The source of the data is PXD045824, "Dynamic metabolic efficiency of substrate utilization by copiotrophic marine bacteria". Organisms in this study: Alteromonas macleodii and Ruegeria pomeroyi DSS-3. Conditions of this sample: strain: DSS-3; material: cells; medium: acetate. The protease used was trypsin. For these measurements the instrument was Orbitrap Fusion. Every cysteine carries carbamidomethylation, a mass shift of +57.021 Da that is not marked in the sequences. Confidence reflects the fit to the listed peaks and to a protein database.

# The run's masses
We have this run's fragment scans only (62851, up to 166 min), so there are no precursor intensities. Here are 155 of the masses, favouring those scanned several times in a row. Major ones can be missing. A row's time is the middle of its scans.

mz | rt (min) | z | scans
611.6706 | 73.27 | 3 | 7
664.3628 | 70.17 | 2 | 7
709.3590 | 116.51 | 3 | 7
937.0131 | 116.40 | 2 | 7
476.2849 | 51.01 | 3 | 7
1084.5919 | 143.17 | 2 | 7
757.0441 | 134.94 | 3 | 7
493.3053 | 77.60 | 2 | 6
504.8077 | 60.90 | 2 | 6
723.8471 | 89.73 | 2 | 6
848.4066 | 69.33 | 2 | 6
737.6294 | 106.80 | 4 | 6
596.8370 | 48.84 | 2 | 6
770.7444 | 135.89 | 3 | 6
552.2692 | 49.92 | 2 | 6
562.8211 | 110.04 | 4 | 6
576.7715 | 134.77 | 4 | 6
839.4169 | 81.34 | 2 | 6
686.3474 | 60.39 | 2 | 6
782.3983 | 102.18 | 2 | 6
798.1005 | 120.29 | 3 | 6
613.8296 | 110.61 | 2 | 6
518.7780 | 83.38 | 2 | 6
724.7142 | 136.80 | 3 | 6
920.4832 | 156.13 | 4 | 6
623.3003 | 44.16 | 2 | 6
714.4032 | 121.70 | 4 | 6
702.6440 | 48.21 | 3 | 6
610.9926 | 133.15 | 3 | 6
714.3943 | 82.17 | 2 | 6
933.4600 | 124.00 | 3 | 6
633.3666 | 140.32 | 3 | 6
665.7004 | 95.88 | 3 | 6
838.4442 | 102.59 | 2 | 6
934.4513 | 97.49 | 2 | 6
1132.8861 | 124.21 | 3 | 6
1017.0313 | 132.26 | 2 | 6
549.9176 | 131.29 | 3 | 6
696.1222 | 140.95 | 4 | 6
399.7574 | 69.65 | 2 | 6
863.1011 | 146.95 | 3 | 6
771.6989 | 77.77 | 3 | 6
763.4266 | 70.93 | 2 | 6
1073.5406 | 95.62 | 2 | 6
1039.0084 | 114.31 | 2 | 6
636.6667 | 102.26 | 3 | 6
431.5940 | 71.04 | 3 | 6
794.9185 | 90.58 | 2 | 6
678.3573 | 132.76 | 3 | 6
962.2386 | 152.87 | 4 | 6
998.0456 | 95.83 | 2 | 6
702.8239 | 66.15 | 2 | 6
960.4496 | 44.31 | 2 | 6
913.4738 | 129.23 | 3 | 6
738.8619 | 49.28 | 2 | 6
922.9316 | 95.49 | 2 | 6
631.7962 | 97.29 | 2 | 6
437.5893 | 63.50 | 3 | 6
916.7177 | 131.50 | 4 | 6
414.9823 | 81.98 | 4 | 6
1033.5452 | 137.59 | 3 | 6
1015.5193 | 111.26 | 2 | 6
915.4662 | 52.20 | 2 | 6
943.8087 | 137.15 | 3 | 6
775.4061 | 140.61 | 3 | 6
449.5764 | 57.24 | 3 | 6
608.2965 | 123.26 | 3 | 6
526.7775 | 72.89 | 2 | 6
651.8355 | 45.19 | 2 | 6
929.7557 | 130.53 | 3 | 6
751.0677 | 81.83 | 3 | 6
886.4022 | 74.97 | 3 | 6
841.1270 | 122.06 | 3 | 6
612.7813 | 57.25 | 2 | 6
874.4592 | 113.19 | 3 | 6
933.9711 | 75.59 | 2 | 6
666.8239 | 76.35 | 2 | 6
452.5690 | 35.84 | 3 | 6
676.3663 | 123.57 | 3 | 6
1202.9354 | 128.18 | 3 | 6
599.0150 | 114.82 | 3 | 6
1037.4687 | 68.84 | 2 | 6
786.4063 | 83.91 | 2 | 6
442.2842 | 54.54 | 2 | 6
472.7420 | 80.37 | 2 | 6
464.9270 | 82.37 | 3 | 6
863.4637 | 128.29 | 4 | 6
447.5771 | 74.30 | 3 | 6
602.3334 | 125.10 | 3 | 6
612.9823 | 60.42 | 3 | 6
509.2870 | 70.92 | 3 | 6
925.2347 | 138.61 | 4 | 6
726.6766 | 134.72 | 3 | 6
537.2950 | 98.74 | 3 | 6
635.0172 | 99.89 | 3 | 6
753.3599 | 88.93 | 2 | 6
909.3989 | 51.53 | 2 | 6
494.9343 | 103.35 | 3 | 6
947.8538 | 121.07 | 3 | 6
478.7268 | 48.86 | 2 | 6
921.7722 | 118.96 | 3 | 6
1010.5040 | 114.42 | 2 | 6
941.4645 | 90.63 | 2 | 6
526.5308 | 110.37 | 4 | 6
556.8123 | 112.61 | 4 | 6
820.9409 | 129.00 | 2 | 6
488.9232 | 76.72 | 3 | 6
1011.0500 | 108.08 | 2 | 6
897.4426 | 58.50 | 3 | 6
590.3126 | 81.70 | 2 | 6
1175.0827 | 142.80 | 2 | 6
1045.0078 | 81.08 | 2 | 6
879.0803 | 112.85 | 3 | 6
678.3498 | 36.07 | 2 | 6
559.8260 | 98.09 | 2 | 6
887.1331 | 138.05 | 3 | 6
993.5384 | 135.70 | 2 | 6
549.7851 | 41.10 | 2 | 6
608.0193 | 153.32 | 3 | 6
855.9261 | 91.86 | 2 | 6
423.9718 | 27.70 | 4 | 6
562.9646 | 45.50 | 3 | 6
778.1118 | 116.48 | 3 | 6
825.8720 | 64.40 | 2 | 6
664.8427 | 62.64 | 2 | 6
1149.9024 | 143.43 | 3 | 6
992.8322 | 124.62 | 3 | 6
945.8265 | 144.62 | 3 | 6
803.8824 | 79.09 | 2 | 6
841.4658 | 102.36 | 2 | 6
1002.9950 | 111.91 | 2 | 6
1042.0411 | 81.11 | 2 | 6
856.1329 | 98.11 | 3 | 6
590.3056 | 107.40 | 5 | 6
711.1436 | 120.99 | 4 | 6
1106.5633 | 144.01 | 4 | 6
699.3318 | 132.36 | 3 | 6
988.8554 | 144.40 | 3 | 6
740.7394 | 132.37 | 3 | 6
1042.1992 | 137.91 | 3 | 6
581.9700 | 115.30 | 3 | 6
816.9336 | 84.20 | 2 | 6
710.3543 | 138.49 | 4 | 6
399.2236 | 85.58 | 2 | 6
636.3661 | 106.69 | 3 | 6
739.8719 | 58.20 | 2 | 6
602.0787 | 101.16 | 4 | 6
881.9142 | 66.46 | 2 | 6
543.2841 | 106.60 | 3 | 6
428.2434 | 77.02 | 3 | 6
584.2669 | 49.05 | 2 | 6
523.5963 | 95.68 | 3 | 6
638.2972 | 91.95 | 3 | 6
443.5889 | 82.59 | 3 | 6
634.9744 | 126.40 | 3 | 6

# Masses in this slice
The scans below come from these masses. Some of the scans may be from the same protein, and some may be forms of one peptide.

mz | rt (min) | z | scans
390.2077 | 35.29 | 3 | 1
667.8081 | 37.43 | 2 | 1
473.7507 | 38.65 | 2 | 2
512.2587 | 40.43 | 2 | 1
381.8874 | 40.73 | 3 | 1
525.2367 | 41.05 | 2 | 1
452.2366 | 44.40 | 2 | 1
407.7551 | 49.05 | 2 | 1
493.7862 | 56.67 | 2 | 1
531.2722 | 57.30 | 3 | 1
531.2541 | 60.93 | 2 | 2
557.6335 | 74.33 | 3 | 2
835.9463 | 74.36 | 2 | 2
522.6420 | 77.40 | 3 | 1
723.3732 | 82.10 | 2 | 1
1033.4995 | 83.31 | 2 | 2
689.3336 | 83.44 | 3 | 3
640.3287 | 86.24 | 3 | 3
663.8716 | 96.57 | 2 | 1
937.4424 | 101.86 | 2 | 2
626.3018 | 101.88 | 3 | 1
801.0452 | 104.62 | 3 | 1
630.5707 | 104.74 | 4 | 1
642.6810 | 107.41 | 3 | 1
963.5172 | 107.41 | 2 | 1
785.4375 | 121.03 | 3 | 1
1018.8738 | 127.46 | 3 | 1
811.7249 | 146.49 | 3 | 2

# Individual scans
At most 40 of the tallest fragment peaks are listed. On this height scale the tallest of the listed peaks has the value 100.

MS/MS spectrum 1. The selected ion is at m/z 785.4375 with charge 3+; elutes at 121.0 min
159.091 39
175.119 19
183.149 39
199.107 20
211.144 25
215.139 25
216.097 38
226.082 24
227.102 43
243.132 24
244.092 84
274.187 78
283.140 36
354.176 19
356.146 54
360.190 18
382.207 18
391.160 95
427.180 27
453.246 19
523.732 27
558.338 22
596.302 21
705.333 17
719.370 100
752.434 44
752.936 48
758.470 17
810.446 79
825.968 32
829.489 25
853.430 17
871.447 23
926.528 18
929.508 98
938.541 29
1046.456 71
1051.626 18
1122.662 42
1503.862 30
Best match: NEFLSIFPNAVAIKPVAGPDVR
Posterior probability: 90%
Interpreted peaks: 175.119: y1, 216.097: a2, 226.082: b2-H2O, 244.092: b2, 274.187: y2, 283.140: internal PNA, 382.207: internal PNAV, 391.160: b3, 453.246: internal PNAVA, 752.434: y15++, 752.936: y15++ 13C, 810.446: y8, 825.968: y16++, 938.541: y9, 1051.626: y10, 1122.662: y11, 1503.862: y15

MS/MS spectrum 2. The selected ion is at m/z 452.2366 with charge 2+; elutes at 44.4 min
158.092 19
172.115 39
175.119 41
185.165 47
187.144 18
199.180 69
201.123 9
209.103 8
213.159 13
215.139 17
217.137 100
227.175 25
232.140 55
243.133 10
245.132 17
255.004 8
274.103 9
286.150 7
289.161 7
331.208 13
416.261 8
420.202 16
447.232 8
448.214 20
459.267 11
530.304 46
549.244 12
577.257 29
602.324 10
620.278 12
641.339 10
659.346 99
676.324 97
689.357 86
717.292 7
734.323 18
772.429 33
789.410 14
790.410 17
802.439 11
Best match: MLEAQGVR
Posterior probability: 90%
Interpreted peaks: 158.092: y1-NH3, 175.119: y1, 217.137: a2, 245.132: b2, 331.208: y3, 459.267: y4, 530.304: y5, 641.339: y6-H2O, 659.346: y6, 772.429: y7
Apparently also in the isolation window: GLNAEMGGR (2+, m/z 452.72): 232.140: y2, 289.161: y3, 420.202: y4, 549.244: y5, 620.278: y6, 734.323: y7

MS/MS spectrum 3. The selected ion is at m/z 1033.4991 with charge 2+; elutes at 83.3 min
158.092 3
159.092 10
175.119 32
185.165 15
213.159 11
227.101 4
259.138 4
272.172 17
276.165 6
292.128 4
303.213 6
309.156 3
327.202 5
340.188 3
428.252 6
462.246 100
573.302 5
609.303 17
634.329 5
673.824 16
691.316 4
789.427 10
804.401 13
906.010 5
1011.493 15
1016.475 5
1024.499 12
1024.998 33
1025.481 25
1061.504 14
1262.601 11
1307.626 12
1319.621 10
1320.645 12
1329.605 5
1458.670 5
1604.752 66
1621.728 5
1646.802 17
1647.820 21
Best match: IVNTYEERQELNDWTR
Posterior probability: 99%
Interpreted peaks: 158.092: y1-NH3, 159.092: immonium W, 175.119: y1, 185.165: a2, 213.159: b2, 259.138: y2-NH3, 276.165: y2, 327.202: b3, 428.252: b4, 462.246: y3, 573.302: b5-H2O, 609.303: y9++, 673.824: y10++, 691.316: y5, 804.401: y6, 1024.499: parent-H2O++, 1061.504: y8, 1262.601: b10, 1329.605: y10-NH3, 1458.670: y11-NH3, 1604.752: b13, 1621.728: y12-NH3

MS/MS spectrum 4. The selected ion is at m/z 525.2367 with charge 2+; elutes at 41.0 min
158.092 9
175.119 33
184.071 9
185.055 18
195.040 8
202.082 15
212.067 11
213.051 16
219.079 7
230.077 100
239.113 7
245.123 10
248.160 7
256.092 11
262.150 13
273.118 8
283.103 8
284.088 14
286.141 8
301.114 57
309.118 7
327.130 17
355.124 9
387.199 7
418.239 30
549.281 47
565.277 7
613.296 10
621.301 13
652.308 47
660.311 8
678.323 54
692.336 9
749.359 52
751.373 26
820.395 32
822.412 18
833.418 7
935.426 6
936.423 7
Best match: DNAAEMGVSR
Posterior probability: 99%
Interpreted peaks: 158.092: y1-NH3, 175.119: y1, 202.082: a2, 212.067: b2-H2O, 213.051: b2-NH3, 230.077: b2, 245.123: y2-NH3, 262.150: y2, 273.118: a3, 283.103: b3-H2O, 284.088: b3-NH3, 301.114: b3, 355.124: b4-NH3, 418.239: y4, 549.281: y5, 660.311: y6-H2O, 678.323: y6, 749.359: y7, 820.395: y8
Apparently also in the isolation window: LGDAAGAGSAMK (2+, m/z 524.76): 286.141: b3, 613.296: b8, 621.301: y7, 692.336: y8, 935.426: y11

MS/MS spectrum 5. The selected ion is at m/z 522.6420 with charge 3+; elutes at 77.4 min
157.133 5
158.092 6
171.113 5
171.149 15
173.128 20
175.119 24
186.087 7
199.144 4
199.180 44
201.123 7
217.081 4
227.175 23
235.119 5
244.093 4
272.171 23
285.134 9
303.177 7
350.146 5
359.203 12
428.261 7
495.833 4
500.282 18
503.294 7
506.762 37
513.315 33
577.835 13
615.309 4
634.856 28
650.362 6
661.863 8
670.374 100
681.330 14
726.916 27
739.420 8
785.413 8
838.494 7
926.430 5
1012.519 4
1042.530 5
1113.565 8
Best match: ILANEGLVQLRPSR
Posterior probability: 99%
Interpreted peaks: 158.092: y1-NH3, 171.113: internal GL, 175.119: y1, 186.087: internal AN, 199.180: a2, 227.175: b2, 244.093: internal NE, 359.203: y3, 428.261: y7++, 513.315: y9++, 577.835: y10++, 634.856: y11++, 661.863: y12-NH3++, 670.374: y12++, 726.916: y13++, 739.420: y6-NH3, 838.494: y7-NH3

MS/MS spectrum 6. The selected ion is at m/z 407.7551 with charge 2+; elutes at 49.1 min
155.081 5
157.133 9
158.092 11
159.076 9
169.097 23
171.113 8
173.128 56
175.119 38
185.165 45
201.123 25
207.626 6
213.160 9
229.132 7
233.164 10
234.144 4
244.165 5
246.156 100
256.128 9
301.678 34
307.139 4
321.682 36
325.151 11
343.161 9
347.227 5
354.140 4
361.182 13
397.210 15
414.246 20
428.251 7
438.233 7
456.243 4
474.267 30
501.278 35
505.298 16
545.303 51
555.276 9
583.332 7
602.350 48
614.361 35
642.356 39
Best match: LVPGTSIK
Posterior probability: 90%
Interpreted peaks: 185.165: a2, 213.160: b2, 301.678: y6++, 347.227: y3, 505.298: y5, 602.350: y6
Apparently also in the isolation window: AVPALDAR (2+, m/z 406.73): 171.113: b2, 175.119: y1, 246.156: y2, 361.182: y3, 474.267: y4, 545.303: y5, 642.356: y6

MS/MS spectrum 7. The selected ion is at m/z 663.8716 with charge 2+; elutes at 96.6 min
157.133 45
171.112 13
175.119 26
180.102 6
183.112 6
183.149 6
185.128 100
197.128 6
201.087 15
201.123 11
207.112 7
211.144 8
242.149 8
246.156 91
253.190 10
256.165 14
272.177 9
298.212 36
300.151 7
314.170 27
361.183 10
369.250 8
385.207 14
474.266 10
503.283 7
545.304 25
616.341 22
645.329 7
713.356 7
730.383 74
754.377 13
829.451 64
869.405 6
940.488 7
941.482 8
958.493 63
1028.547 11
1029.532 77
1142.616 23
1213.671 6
Best match: LALAEVNAALDAR
Posterior probability: 99%
Interpreted peaks: 157.133: a2, 175.119: y1, 185.128: b2, 201.087: internal AE, 246.156: y2, 256.165: internal ALA, 298.212: b3, 314.170: internal LAE, 361.183: y3, 369.250: b4, 385.207: internal ALAE, 474.266: y4, 545.304: y5, 616.341: y6, 713.356: y7-NH3, 730.383: y7, 829.451: y8, 940.488: y9-H2O, 958.493: y9, 1029.532: y10, 1142.616: y11

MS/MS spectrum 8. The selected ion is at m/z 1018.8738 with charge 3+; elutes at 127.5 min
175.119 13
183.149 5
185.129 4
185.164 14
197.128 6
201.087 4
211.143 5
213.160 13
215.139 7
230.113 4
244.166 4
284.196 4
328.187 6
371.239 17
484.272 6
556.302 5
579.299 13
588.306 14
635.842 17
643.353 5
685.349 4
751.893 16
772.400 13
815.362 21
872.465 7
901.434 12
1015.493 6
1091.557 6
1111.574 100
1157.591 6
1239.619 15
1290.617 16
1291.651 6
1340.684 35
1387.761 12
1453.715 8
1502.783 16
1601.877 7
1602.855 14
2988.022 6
Best match: VLAEAIAHDGPTLVDVITQPLEESNAPVR
Posterior probability: 99%
Interpreted peaks: 175.119: y1, 183.149: internal PL-CO, 185.129: internal LA, 185.164: a2, 197.128: internal PV, 201.087: internal AE, 211.143: internal PL, 213.160: b2, 215.139: internal TL, 230.113: internal TQ, 284.196: b3, 328.187: internal LVD, 371.239: y3, 484.272: b5, 579.299: b12-H2O++, 588.306: b12++, 635.842: b13-H2O++, 643.353: y6, 751.893: b15++, 772.400: y7, 901.434: y8, 1111.574: y10, 1157.591: b12-H2O, 1239.619: y11, 1340.684: y12, 1387.761: b14, 1502.783: b15, 1601.877: b16

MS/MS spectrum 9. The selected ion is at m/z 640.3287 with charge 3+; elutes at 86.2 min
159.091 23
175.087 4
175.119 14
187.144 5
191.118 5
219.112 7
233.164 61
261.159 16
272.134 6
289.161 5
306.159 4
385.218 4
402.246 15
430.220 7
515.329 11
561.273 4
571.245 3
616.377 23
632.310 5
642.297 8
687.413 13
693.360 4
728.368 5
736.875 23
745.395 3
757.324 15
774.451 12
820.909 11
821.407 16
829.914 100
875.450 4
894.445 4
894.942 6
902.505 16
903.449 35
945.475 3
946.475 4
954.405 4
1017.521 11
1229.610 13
Best match: IFWSRPDDQSATIINR
Posterior probability: 99%
Interpreted peaks: 159.091: immonium W, 175.119: y1, 233.164: a2, 261.159: b2, 272.134: y2-NH3, 289.161: y2, 385.218: y3-NH3, 402.246: y3, 430.220: internal WSR, 515.329: y4, 616.377: y5, 687.413: y6, 693.360: y12++, 728.368: y13-NH3++, 736.875: y13++, 774.451: y7, 820.909: y14-H2O++, 821.407: y14-NH3++, 829.914: y14++, 894.445: y15-H2O++, 894.942: y15-NH3++, 902.505: y8, 903.449: y15++, 1229.610: y11
Apparently also in the isolation window: AFLAELAANNSR (2+, m/z 638.84): 219.112: b2, 561.273: y5, 632.310: y6, 745.395: y7, 945.475: y9

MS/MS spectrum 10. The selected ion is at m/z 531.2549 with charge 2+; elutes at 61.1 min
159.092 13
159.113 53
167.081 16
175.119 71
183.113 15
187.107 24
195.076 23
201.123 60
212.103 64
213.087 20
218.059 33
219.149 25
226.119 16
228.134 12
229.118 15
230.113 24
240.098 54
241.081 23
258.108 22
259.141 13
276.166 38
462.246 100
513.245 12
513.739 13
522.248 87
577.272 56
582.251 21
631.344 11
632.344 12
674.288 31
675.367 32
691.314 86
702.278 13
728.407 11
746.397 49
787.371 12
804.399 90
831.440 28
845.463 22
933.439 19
Compared with scan 3, this peptide measures about 1004.49 Da lighter. Recurring here: scan 3's y1, y2, y3, y5 and y6. Moved by the same mass: that scan's b10 to 258.108 (b2 here).
Best match: QELNDWTR
Posterior probability: 99%
Interpreted peaks: 159.092: immonium W, 175.119: y1, 228.134: internal LN, 230.113: a2, 240.098: b2-H2O, 241.081: b2-NH3, 258.108: b2, 259.141: y2-NH3, 276.166: y2, 462.246: y3, 522.248: parent-H2O++, 577.272: y4, 582.251: b5-H2O, 674.288: y5-NH3, 691.314: y5, 787.371: y6-NH3, 804.399: y6, 933.439: y7

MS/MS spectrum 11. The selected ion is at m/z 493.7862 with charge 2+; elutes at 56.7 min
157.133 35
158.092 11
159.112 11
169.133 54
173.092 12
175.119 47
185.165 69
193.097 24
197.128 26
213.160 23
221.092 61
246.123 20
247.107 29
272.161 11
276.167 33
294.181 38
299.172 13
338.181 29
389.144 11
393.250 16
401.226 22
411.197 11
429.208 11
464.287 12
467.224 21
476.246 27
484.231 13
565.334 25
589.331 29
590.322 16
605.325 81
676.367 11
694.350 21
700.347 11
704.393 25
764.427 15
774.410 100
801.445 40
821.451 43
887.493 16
Best match: VLGQLAETR
Posterior probability: 99%
Interpreted peaks: 158.092: y1-NH3, 175.119: y1, 185.165: a2, 213.160: b2, 276.167: y2, 299.172: internal LGQ, 476.246: y4, 565.334: b6-NH3, 589.331: y5, 774.410: y7, 887.493: y8

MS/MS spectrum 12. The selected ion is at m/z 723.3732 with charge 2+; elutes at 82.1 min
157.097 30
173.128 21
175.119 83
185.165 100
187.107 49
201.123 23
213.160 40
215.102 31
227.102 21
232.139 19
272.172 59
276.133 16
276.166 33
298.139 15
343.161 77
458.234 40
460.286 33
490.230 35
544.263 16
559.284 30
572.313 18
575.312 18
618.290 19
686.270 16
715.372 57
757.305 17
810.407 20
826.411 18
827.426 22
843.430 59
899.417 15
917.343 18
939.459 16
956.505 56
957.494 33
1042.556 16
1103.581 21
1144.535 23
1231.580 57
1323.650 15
Best match: DVQFIQGVTPEGR
Posterior probability: 99%
Interpreted peaks: 157.097: internal GV, 173.128: internal VT-CO, 175.119: y1, 187.107: a2, 201.123: internal VT, 215.102: b2, 227.102: internal PE, 232.139: y2, 276.133: internal QF, 343.161: b3, 458.234: y4, 490.230: b4, 559.284: y5, 715.372: y7, 826.411: y8-NH3, 843.430: y8, 956.505: y9, 1103.581: y10

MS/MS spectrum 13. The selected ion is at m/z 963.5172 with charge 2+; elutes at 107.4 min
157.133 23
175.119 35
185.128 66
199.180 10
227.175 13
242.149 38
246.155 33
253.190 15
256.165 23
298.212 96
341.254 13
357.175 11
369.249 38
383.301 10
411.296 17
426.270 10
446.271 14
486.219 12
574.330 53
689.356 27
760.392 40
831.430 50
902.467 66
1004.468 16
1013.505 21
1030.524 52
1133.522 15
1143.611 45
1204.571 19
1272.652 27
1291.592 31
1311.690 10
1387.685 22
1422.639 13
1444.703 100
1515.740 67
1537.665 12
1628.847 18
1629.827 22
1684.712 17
Best match: ALILAGDELQAAADQSALR
Posterior probability: 99%
Interpreted peaks: 157.133: a2, 175.119: y1, 185.128: b2, 199.180: internal LI-CO, 227.175: internal LI, 242.149: internal LQ, 298.212: b3, 357.175: internal LAGD, 383.301: a4, 411.296: b4, 446.271: y4, 486.219: internal DELQ, 574.330: y5, 689.356: y6, 760.392: y7, 831.430: y8, 902.467: y9, 1013.505: y10-NH3, 1030.524: y10, 1143.611: y11, 1272.652: y12, 1387.685: y13, 1444.703: y14, 1515.740: y15

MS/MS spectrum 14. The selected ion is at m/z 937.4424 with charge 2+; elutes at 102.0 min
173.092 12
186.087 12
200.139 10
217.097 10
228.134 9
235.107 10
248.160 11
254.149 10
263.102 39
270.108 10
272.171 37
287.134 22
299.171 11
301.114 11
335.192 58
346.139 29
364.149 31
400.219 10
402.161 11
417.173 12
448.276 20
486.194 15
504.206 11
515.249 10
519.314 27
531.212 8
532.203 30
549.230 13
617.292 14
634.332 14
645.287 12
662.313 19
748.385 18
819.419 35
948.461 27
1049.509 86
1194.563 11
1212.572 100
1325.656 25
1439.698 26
Best match: FDTANLYTEANDAISTK
Posterior probability: 99%
Interpreted peaks: 173.092: internal TA, 186.087: internal AN, 200.139: internal NL-CO, 228.134: internal NL, 235.107: a2, 248.160: y2, 263.102: b2, 287.134: internal TAN, 299.171: internal ANL, 301.114: internal AND, 335.192: y3, 346.139: b3-H2O, 364.149: b3, 400.219: internal TANL, 402.161: internal DTAN, 417.173: b4-H2O, 448.276: y4, 519.314: y5, 532.203: b5-NH3, 549.230: b5, 645.287: b6-NH3, 662.313: b6, 748.385: y7, 819.419: y8, 948.461: y9, 1049.509: y10, 1194.563: y11-H2O, 1212.572: y11, 1325.656: y12, 1439.698: y13

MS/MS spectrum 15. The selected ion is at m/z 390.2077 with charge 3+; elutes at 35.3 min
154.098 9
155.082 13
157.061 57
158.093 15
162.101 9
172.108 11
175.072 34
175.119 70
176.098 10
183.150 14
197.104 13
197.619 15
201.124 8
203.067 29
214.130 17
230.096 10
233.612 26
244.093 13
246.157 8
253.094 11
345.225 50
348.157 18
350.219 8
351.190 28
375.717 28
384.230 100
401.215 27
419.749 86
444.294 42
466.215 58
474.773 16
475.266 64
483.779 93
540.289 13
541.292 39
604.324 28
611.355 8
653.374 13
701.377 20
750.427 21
Best match: SDQAPIRPER
Posterior probability: 99%
Interpreted peaks: 158.093: y1-NH3, 175.072: a2, 175.119: y1, 203.067: b2, 244.093: internal DQ, 375.717: y6-NH3++, 384.230: y6++, 401.215: y3, 419.749: y7++, 474.773: y8-H2O++, 475.266: y8-NH3++, 483.779: y8++, 540.289: y4-NH3, 541.292: y9++, 653.374: y5-NH3, 750.427: y6-NH3

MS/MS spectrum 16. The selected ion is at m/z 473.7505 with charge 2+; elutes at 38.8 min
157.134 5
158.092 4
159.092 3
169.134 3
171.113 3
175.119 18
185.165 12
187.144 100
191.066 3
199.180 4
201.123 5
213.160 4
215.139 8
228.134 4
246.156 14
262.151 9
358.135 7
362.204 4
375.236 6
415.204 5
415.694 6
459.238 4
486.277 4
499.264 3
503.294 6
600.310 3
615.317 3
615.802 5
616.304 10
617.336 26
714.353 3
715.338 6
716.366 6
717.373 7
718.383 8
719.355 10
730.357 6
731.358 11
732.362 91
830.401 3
Best match: TIDNQISR
Posterior probability: 99%
Interpreted peaks: 158.092: y1-NH3, 175.119: y1, 187.144: a2, 201.123: internal IS, 215.139: b2, 262.151: y2, 358.135: internal DNQ, 375.236: y3, 503.294: y4, 600.310: y5-NH3, 617.336: y5, 714.353: y6-H2O, 715.338: y6-NH3, 732.362: y6

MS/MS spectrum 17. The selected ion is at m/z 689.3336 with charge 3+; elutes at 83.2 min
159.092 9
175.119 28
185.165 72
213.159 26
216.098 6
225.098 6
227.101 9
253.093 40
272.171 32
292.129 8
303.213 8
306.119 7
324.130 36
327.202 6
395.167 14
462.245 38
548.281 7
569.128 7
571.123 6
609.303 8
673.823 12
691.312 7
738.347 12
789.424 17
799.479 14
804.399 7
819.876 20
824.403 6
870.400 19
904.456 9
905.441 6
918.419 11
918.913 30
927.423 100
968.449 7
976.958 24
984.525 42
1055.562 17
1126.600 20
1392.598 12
The same neutral mass as scan 3, at another charge and at about the same time. Shared peaks include scan 3's b2, b3, y1, y3, y5, y6, y9++ and y10++.
Best match: IVNTYEERQELNDWTR
Posterior probability: 99%
Interpreted peaks: 159.092: immonium W, 175.119: y1, 185.165: a2, 213.159: b2, 216.098: internal NT, 327.202: b3, 462.245: y3, 609.303: y9++, 673.823: y10++, 691.312: y5, 738.347: y11++, 804.399: y6, 819.876: y12++, 870.400: y13++, 918.419: y14-H2O++, 918.913: y14-NH3++, 927.423: y14++, 968.449: y15-NH3++, 976.958: y15++

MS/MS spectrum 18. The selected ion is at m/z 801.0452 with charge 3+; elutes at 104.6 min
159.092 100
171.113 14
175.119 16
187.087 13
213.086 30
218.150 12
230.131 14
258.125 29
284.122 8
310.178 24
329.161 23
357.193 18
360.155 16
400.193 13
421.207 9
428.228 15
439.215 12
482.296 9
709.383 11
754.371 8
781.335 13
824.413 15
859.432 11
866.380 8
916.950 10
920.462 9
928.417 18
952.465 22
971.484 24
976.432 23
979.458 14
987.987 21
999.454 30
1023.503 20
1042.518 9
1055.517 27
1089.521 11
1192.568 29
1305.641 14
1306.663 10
Best match: no confident match
Part of the spectrum fits: VAWAAADNGLQIHGGNGFALEYK (3+, m/z 801.40): 171.113: b2, 310.178: y2, 357.193: b3, 428.228: b4, 439.215: y3, 1055.517: y10, 1192.568: y11

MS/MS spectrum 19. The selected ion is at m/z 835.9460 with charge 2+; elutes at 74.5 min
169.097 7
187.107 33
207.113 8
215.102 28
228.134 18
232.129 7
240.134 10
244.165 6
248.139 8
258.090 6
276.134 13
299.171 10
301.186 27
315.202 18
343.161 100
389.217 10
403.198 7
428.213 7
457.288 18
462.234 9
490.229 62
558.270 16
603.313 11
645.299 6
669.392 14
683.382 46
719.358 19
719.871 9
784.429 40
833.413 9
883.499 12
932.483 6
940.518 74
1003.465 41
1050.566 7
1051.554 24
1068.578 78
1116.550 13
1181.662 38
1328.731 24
Relative to scan 12, this peptide measures about 225.15 Da heavier. The peaks in common include that scan's b2, b3 and b4. Moved by the same mass: that scan's y2 to 457.288 (y4 here), y4 to 683.382 (y6 here), y5 to 784.429 (y7 here), y7 to 940.518 (y9 here), y8 to 1068.578 (y10 here).
Best match: DVQFIQGVTPEGRPK
Posterior probability: 99%
Interpreted peaks: 187.107: a2, 215.102: b2, 244.165: y2, 248.139: internal QF-CO, 276.134: internal QF, 343.161: b3, 389.217: internal QFI, 457.288: y4, 462.234: a4, 490.229: b4, 603.313: b5, 683.382: y6, 784.429: y7, 883.499: y8, 940.518: y9, 1050.566: y10-H2O, 1051.554: y10-NH3, 1068.578: y10, 1181.662: y11, 1328.731: y12
Apparently also in the isolation window: INAEKLPNFSPCPGK (2+, m/z 836.43): 228.134: b2, 299.171: b3, 301.186: y3, 428.213: b4, 558.270: y5, 645.299: y6, 669.392: b6, 1003.465: y9, 1116.550: y10

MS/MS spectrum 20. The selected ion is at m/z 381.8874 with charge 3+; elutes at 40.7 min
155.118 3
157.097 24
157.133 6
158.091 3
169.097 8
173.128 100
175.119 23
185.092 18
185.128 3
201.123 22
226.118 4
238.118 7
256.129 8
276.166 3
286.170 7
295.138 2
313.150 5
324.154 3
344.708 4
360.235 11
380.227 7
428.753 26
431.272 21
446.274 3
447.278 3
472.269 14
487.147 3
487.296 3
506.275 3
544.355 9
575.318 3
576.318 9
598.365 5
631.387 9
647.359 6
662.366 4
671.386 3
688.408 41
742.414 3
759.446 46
Best match: TVSPAGSLAGKR
Posterior probability: 99%
Interpreted peaks: 157.097: internal SP-CO, 157.133: internal LA-CO, 158.091: y1-NH3, 169.097: internal PA, 173.128: a2, 175.119: y1, 185.092: internal SP, 185.128: internal LA, 201.123: b2, 226.118: internal PAG, 238.118: internal SPA-H2O, 256.129: internal SPA, 286.170: y9+++, 313.150: internal SPAG, 344.708: y7++, 360.235: y3, 380.227: y8++, 428.753: y9++, 431.272: y4, 472.269: y10++, 544.355: y5, 631.387: y6, 671.386: y7-NH3, 688.408: y7, 742.414: y8-NH3, 759.446: y8

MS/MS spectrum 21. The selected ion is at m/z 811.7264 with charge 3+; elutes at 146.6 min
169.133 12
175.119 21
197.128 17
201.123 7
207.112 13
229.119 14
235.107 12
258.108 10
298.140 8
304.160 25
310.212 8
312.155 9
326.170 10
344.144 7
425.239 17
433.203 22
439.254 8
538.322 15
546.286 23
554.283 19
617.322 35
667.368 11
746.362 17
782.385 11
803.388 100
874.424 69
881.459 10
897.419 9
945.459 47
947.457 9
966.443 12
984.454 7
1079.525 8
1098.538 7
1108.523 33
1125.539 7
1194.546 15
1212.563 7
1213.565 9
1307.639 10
Best match: IDPVIEDVEDSLYAAGEAIEER
Posterior probability: 99%
Interpreted peaks: 169.133: internal PV-CO, 175.119: y1, 197.128: internal PV, 201.123: a2, 207.112: internal YA-CO, 229.119: b2, 235.107: internal YA, 258.108: internal AGE, 304.160: y2, 310.212: internal PVI, 312.155: internal DPV, 326.170: b3, 344.144: internal EDV, 425.239: b4, 433.203: y3, 439.254: internal PVIE, 538.322: b5, 546.286: y4, 554.283: internal PVIED, 617.322: y5, 667.368: b6, 746.362: y6, 782.385: b7, 803.388: y7, 874.424: y8, 881.459: b8, 945.459: y9, 1108.523: y10, 1194.546: b11-H2O, 1212.563: b11, 1213.565: b11 13C, 1307.639: b12-H2O

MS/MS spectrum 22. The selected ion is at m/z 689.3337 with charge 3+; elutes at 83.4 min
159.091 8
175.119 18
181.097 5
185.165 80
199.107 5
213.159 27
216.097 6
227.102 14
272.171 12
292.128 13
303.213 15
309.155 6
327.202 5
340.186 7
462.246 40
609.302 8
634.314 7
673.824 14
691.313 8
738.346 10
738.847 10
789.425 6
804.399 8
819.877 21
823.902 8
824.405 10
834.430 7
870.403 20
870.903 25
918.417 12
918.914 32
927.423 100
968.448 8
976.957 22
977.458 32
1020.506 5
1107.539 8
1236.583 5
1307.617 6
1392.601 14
The same precursor as scan 17 and at about the same time. Recurring here: scan 17's y6, y9++, y10++, y11++, y12++, y13++, y14++ and y15++.
Best match: IVNTYEERQELNDWTR
Posterior probability: 99%
Interpreted peaks: 159.091: immonium W, 175.119: y1, 185.165: a2, 213.159: b2, 216.097: internal NT, 327.202: b3, 462.246: y3, 609.302: y9++, 673.824: y10++, 691.313: y5, 738.346: y11++, 738.847: y11++ 13C, 804.399: y6, 819.877: y12++, 870.403: y13++, 870.903: y13++ 13C, 918.417: y14-H2O++, 918.914: y14-NH3++, 927.423: y14++, 968.448: y15-NH3++, 976.957: y15++, 977.458: y15++ 13C
Apparently also in the isolation window: AGYQPEIAESWTVSEDKR (3+, m/z 689.33): 292.128: b3, 303.213: y2, 634.314: y5, 834.430: y7, 1020.506: y8, 1107.539: y9, 1236.583: y10, 1307.617: y11

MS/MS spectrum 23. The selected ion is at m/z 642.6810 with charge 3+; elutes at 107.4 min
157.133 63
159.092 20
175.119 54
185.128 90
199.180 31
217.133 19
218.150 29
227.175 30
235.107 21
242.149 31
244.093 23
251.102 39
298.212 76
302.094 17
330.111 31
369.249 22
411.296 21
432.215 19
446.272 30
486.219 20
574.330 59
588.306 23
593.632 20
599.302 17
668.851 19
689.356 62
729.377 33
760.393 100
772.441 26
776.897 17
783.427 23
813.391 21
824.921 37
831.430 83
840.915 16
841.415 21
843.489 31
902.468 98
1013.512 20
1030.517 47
Same neutral mass as scan 13, at another charge and at about the same time. The peaks in common include scan 13's y1, y4, y5, y6, y7, y8, y9 and y10.
Best match: ALILAGDELQAAADQSALR
Posterior probability: 99%
Interpreted peaks: 157.133: a2, 175.119: y1, 185.128: b2, 199.180: internal LI-CO, 227.175: internal LI, 242.149: internal LQ, 244.093: internal DQ, 298.212: b3, 411.296: b4, 446.272: y4, 486.219: internal DELQ, 574.330: y5, 689.356: y6, 760.393: y7, 783.427: b8, 831.430: y8, 902.468: y9, 1030.517: y10

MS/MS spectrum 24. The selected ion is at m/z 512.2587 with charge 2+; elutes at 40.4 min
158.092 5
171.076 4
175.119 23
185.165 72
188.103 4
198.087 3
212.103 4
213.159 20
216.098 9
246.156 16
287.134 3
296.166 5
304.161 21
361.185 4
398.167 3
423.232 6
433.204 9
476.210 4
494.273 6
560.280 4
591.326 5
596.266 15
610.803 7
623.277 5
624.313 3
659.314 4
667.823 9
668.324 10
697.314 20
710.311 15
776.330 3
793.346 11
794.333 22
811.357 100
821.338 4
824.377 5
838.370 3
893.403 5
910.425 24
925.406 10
Best match: IVNTYEER
Posterior probability: 99%
Interpreted peaks: 158.092: y1-NH3, 175.119: y1, 185.165: a2, 188.103: internal NT-CO, 198.087: internal NT-H2O, 213.159: b2, 216.098: internal NT, 287.134: y2-NH3, 304.161: y2, 433.204: y3, 596.266: y4, 697.314: y5, 793.346: y6-H2O, 794.333: y6-NH3, 811.357: y6, 893.403: y7-NH3, 910.425: y7

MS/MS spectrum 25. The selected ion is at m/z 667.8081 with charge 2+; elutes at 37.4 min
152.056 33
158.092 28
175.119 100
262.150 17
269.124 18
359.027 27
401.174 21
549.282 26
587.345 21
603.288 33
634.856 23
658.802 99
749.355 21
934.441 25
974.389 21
Against scan 4, the neutral mass is about 285.14 Da heavier. Recurring here: that scan's y1, y2, y5 and y7.
Best match: ERDNAAEMGVSR
Posterior probability: 99%
Interpreted peaks: 158.092: y1-NH3, 175.119: y1, 262.150: y2, 269.124: b2-NH3, 401.174: b3, 549.282: y5, 603.288: y11++, 658.802: parent-H2O++, 749.355: y7, 934.441: y9, 974.389: b9

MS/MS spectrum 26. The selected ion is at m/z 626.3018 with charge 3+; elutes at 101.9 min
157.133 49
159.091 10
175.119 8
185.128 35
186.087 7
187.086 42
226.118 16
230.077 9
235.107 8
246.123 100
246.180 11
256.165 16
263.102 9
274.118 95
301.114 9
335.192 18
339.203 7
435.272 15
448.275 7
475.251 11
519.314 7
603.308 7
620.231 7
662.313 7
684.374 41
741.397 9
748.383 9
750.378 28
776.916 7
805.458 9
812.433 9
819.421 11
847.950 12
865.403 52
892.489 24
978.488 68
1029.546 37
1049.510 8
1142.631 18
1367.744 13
Best match: FDTANLYTEANDAISTK at M+3
Posterior probability: 90%
Interpreted peaks: 235.107: a2, 263.102: b2, 335.192: y3, 448.275: y4, 519.314: y5, 662.313: b6, 748.383: y7, 819.421: y8, 1049.510: y10

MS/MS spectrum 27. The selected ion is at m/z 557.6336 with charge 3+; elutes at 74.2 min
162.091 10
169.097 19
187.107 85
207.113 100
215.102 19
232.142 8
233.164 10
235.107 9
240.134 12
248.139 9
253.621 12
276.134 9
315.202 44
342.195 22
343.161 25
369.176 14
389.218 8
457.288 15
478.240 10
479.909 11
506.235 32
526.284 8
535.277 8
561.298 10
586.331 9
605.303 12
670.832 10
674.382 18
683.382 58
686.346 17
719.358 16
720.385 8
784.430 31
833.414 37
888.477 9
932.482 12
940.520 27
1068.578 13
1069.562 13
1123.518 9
Same neutral mass as scan 19, at another charge and at about the same time. The peaks in common include that scan's b2, b3, y4, y6, y7, y9 and y10.
Best match: DVQFIQGVTPEGRPK
Posterior probability: 99%
Interpreted peaks: 187.107: a2, 215.102: b2, 342.195: y6++, 343.161: b3, 389.218: internal QFI, 457.288: y4, 526.284: y10-NH3++, 586.331: y5, 683.382: y6, 720.385: y13-NH3++, 784.430: y7, 940.520: y9, 1068.578: y10
Apparently also in the isolation window: SFPAAEHVFGDQAPAK (3+, m/z 557.94): 235.107: b2, 315.202: y3, 686.346: y7, 833.414: y8, 932.482: y9

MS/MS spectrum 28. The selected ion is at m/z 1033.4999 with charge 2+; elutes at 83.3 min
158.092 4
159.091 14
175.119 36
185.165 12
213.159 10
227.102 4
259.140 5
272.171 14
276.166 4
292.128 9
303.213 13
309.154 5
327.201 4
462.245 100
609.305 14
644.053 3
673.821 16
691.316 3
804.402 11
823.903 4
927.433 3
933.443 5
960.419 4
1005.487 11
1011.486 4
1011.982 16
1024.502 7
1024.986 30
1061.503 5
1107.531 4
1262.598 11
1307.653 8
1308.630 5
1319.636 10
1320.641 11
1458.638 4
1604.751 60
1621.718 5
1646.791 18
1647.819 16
Same precursor as scan 3 and at about the same time. Recurring here: that scan's y1, y2, y3, y5, y6, y8, y9++ and y10++.
Best match: IVNTYEERQELNDWTR
Posterior probability: 99%
Interpreted peaks: 158.092: y1-NH3, 159.091: immonium W, 175.119: y1, 185.165: a2, 213.159: b2, 259.140: y2-NH3, 276.166: y2, 327.201: b3, 462.245: y3, 609.305: y9++, 673.821: y10++, 691.316: y5, 804.402: y6, 927.433: y14++, 933.443: y7, 1005.487: b8, 1024.502: parent-H2O++, 1024.986: parent-NH3++, 1061.503: y8, 1262.598: b10, 1604.751: b13, 1621.718: y12-NH3

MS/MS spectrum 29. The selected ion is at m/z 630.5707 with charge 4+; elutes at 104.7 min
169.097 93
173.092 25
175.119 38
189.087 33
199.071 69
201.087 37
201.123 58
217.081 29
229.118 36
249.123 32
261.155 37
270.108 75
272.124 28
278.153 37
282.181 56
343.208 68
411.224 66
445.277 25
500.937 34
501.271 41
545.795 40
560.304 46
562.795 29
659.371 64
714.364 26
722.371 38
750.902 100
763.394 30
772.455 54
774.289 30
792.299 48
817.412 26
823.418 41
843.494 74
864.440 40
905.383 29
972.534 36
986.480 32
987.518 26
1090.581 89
Best match: unknown
Part of the spectrum fits: DTAEALVDALGGK (2+, m/z 630.33): 217.081: b2, 261.155: y3, 445.277: y5, 560.304: y6, 659.371: y7, 772.455: y8, 843.494: y9, 972.534: y10

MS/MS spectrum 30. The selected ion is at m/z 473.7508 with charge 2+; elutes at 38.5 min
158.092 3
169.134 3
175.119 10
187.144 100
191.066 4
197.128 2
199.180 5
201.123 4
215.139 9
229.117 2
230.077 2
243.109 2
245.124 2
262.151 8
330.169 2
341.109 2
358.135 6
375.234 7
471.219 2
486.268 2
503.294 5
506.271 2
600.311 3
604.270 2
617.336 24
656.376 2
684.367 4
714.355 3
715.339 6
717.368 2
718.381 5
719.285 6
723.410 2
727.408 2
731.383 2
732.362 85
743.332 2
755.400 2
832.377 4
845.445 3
Same precursor as scan 16 and at about the same time. Shared peaks include scan 16's b2, y1, y2, y3, y4, y5 and y6.
Best match: TIDNQISR
Posterior probability: 99%
Interpreted peaks: 158.092: y1-NH3, 175.119: y1, 187.144: a2, 197.128: b2-H2O, 201.123: internal IS, 215.139: b2, 229.117: internal ID, 230.077: internal DN, 243.109: internal NQ, 245.124: y2-NH3, 262.151: y2, 330.169: b3, 358.135: internal DNQ, 375.234: y3, 471.219: internal IDNQ, 486.268: y4-NH3, 503.294: y4, 600.311: y5-NH3, 617.336: y5, 714.355: y6-H2O, 715.339: y6-NH3, 732.362: y6, 845.445: y7

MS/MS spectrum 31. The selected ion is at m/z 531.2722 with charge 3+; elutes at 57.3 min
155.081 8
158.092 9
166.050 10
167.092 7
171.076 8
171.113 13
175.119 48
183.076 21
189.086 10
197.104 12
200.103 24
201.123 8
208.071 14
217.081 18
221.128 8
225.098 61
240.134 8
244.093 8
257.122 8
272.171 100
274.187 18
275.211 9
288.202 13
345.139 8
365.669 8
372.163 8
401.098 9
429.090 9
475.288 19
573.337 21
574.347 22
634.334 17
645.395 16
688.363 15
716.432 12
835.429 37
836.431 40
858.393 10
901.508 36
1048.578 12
Best match: AQGADTFGGAAAVAEKK
Posterior probability: 99%
Interpreted peaks: 183.076: b2-NH3, 200.103: b2, 244.093: internal GAD, 257.122: b3, 275.211: y2, 345.139: internal GADT, 475.288: y4, 574.347: y5, 645.395: y6, 716.432: y7, 901.508: y10, 1048.578: y11

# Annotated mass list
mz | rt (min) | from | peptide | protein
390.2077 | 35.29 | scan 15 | SDQAPIRPER | Acetolactate synthase, large subunit, putative (Q5LKG3)
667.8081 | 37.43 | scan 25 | ERDNAAEMGVSR | Transcriptional regulator, GntR family (Q5LQQ4)
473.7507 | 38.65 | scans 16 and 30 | TIDNQISR | Regulatory protein VirG (Q5LKM4)
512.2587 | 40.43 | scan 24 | IVNTYEER | DUF1523 domain-containing protein (Q5LN92)
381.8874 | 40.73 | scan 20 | TVSPAGSLAGKR | Regulatory protein VirG (Q5LKM4)
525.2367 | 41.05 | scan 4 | DNAAEMGVSR | Transcriptional regulator, GntR family (Q5LQQ4)
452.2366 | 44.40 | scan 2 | MLEAQGVR | Acetolactate synthase, large subunit, putative (Q5LKG3)
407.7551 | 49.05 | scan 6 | LVPGTSIK | Transcriptional regulator, GntR family (Q5LQQ4)
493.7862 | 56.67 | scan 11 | VLGQLAETR | Efflux transporter, RND family, MFP subunit (Q5LX70)
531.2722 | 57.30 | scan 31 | AQGADTFGGAAAVAEKK | Acetolactate synthase, large subunit, putative (Q5LKG3)
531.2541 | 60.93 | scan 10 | QELNDWTR | DUF1523 domain-containing protein (Q5LN92)
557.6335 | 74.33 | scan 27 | DVQFIQGVTPEGRPK | DUF1523 domain-containing protein (Q5LN92)
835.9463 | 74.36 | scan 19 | DVQFIQGVTPEGRPK | DUF1523 domain-containing protein (Q5LN92)
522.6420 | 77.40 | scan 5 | ILANEGLVQLRPSR | Transcriptional regulator, GntR family (Q5LQQ4)
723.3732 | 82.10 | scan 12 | DVQFIQGVTPEGR | DUF1523 domain-containing protein (Q5LN92)
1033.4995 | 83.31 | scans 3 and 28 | IVNTYEERQELNDWTR | DUF1523 domain-containing protein (Q5LN92)
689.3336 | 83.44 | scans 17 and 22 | IVNTYEERQELNDWTR | DUF1523 domain-containing protein (Q5LN92)
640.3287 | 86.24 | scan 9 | IFWSRPDDQSATIINR | DUF1523 domain-containing protein (Q5LN92)
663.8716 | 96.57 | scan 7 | LALAEVNAALDAR | Acetolactate synthase, large subunit, putative (Q5LKG3)
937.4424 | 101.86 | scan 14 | FDTANLYTEANDAISTK | DUF1523 domain-containing protein (Q5LN92)
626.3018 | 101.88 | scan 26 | FDTANLYTEANDAISTK at M+3 | DUF1523 domain-containing protein (Q5LN92)
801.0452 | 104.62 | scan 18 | not assigned | -
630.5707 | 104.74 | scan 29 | not assigned | -
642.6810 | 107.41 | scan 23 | ALILAGDELQAAADQSALR | Efflux transporter, RND family, MFP subunit (Q5LX70)
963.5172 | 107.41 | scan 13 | ALILAGDELQAAADQSALR | Efflux transporter, RND family, MFP subunit (Q5LX70)
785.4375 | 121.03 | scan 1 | NEFLSIFPNAVAIKPVAGPDVR | DUF1523 domain-containing protein (Q5LN92)
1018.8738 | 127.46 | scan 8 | VLAEAIAHDGPTLVDVITQPLEESNAPVR | Acetolactate synthase, large subunit, putative (Q5LKG3)
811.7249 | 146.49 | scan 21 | IDPVIEDVEDSLYAAGEAIEER | DUF1523 domain-containing protein (Q5LN92)

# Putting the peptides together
- Scans 1, 3, 9, 10, 12, 14, 17, 19, 21, 22, 24, 26, 27 and 28: 9 peptides of DUF1523 domain-containing protein (SPO3320, Q5LN92). These scans cover residues 32-78, 95-111, 126-147 and 179-200 of its 214 residues.
- Scans 2, 7, 8, 15 and 31: 5 peptides of Acetolactate synthase, large subunit, putative (SPOA0418, Q5LKG3). These scans cover residues 14-21, 329-358, 371-380 and 531-559 of its 563 residues.
- Scans 4, 5, 6 and 25: 4 peptides of Transcriptional regulator, GntR family (SPO2434, Q5LQQ4). These scans cover residues 33-52 and 61-74 of its 235 residues.
- Scans 11, 13 and 23: 2 peptides of Efflux transporter, RND family, MFP subunit (SPO0292, Q5LX70). These scans cover residues 139-157 and 462-470 of its 485 residues.
- Scans 16, 20 and 30: 2 peptides of Regulatory protein VirG (SPOA0357, Q5LKM4). These scans cover residues 126-137 and 201-208 of its 242 residues.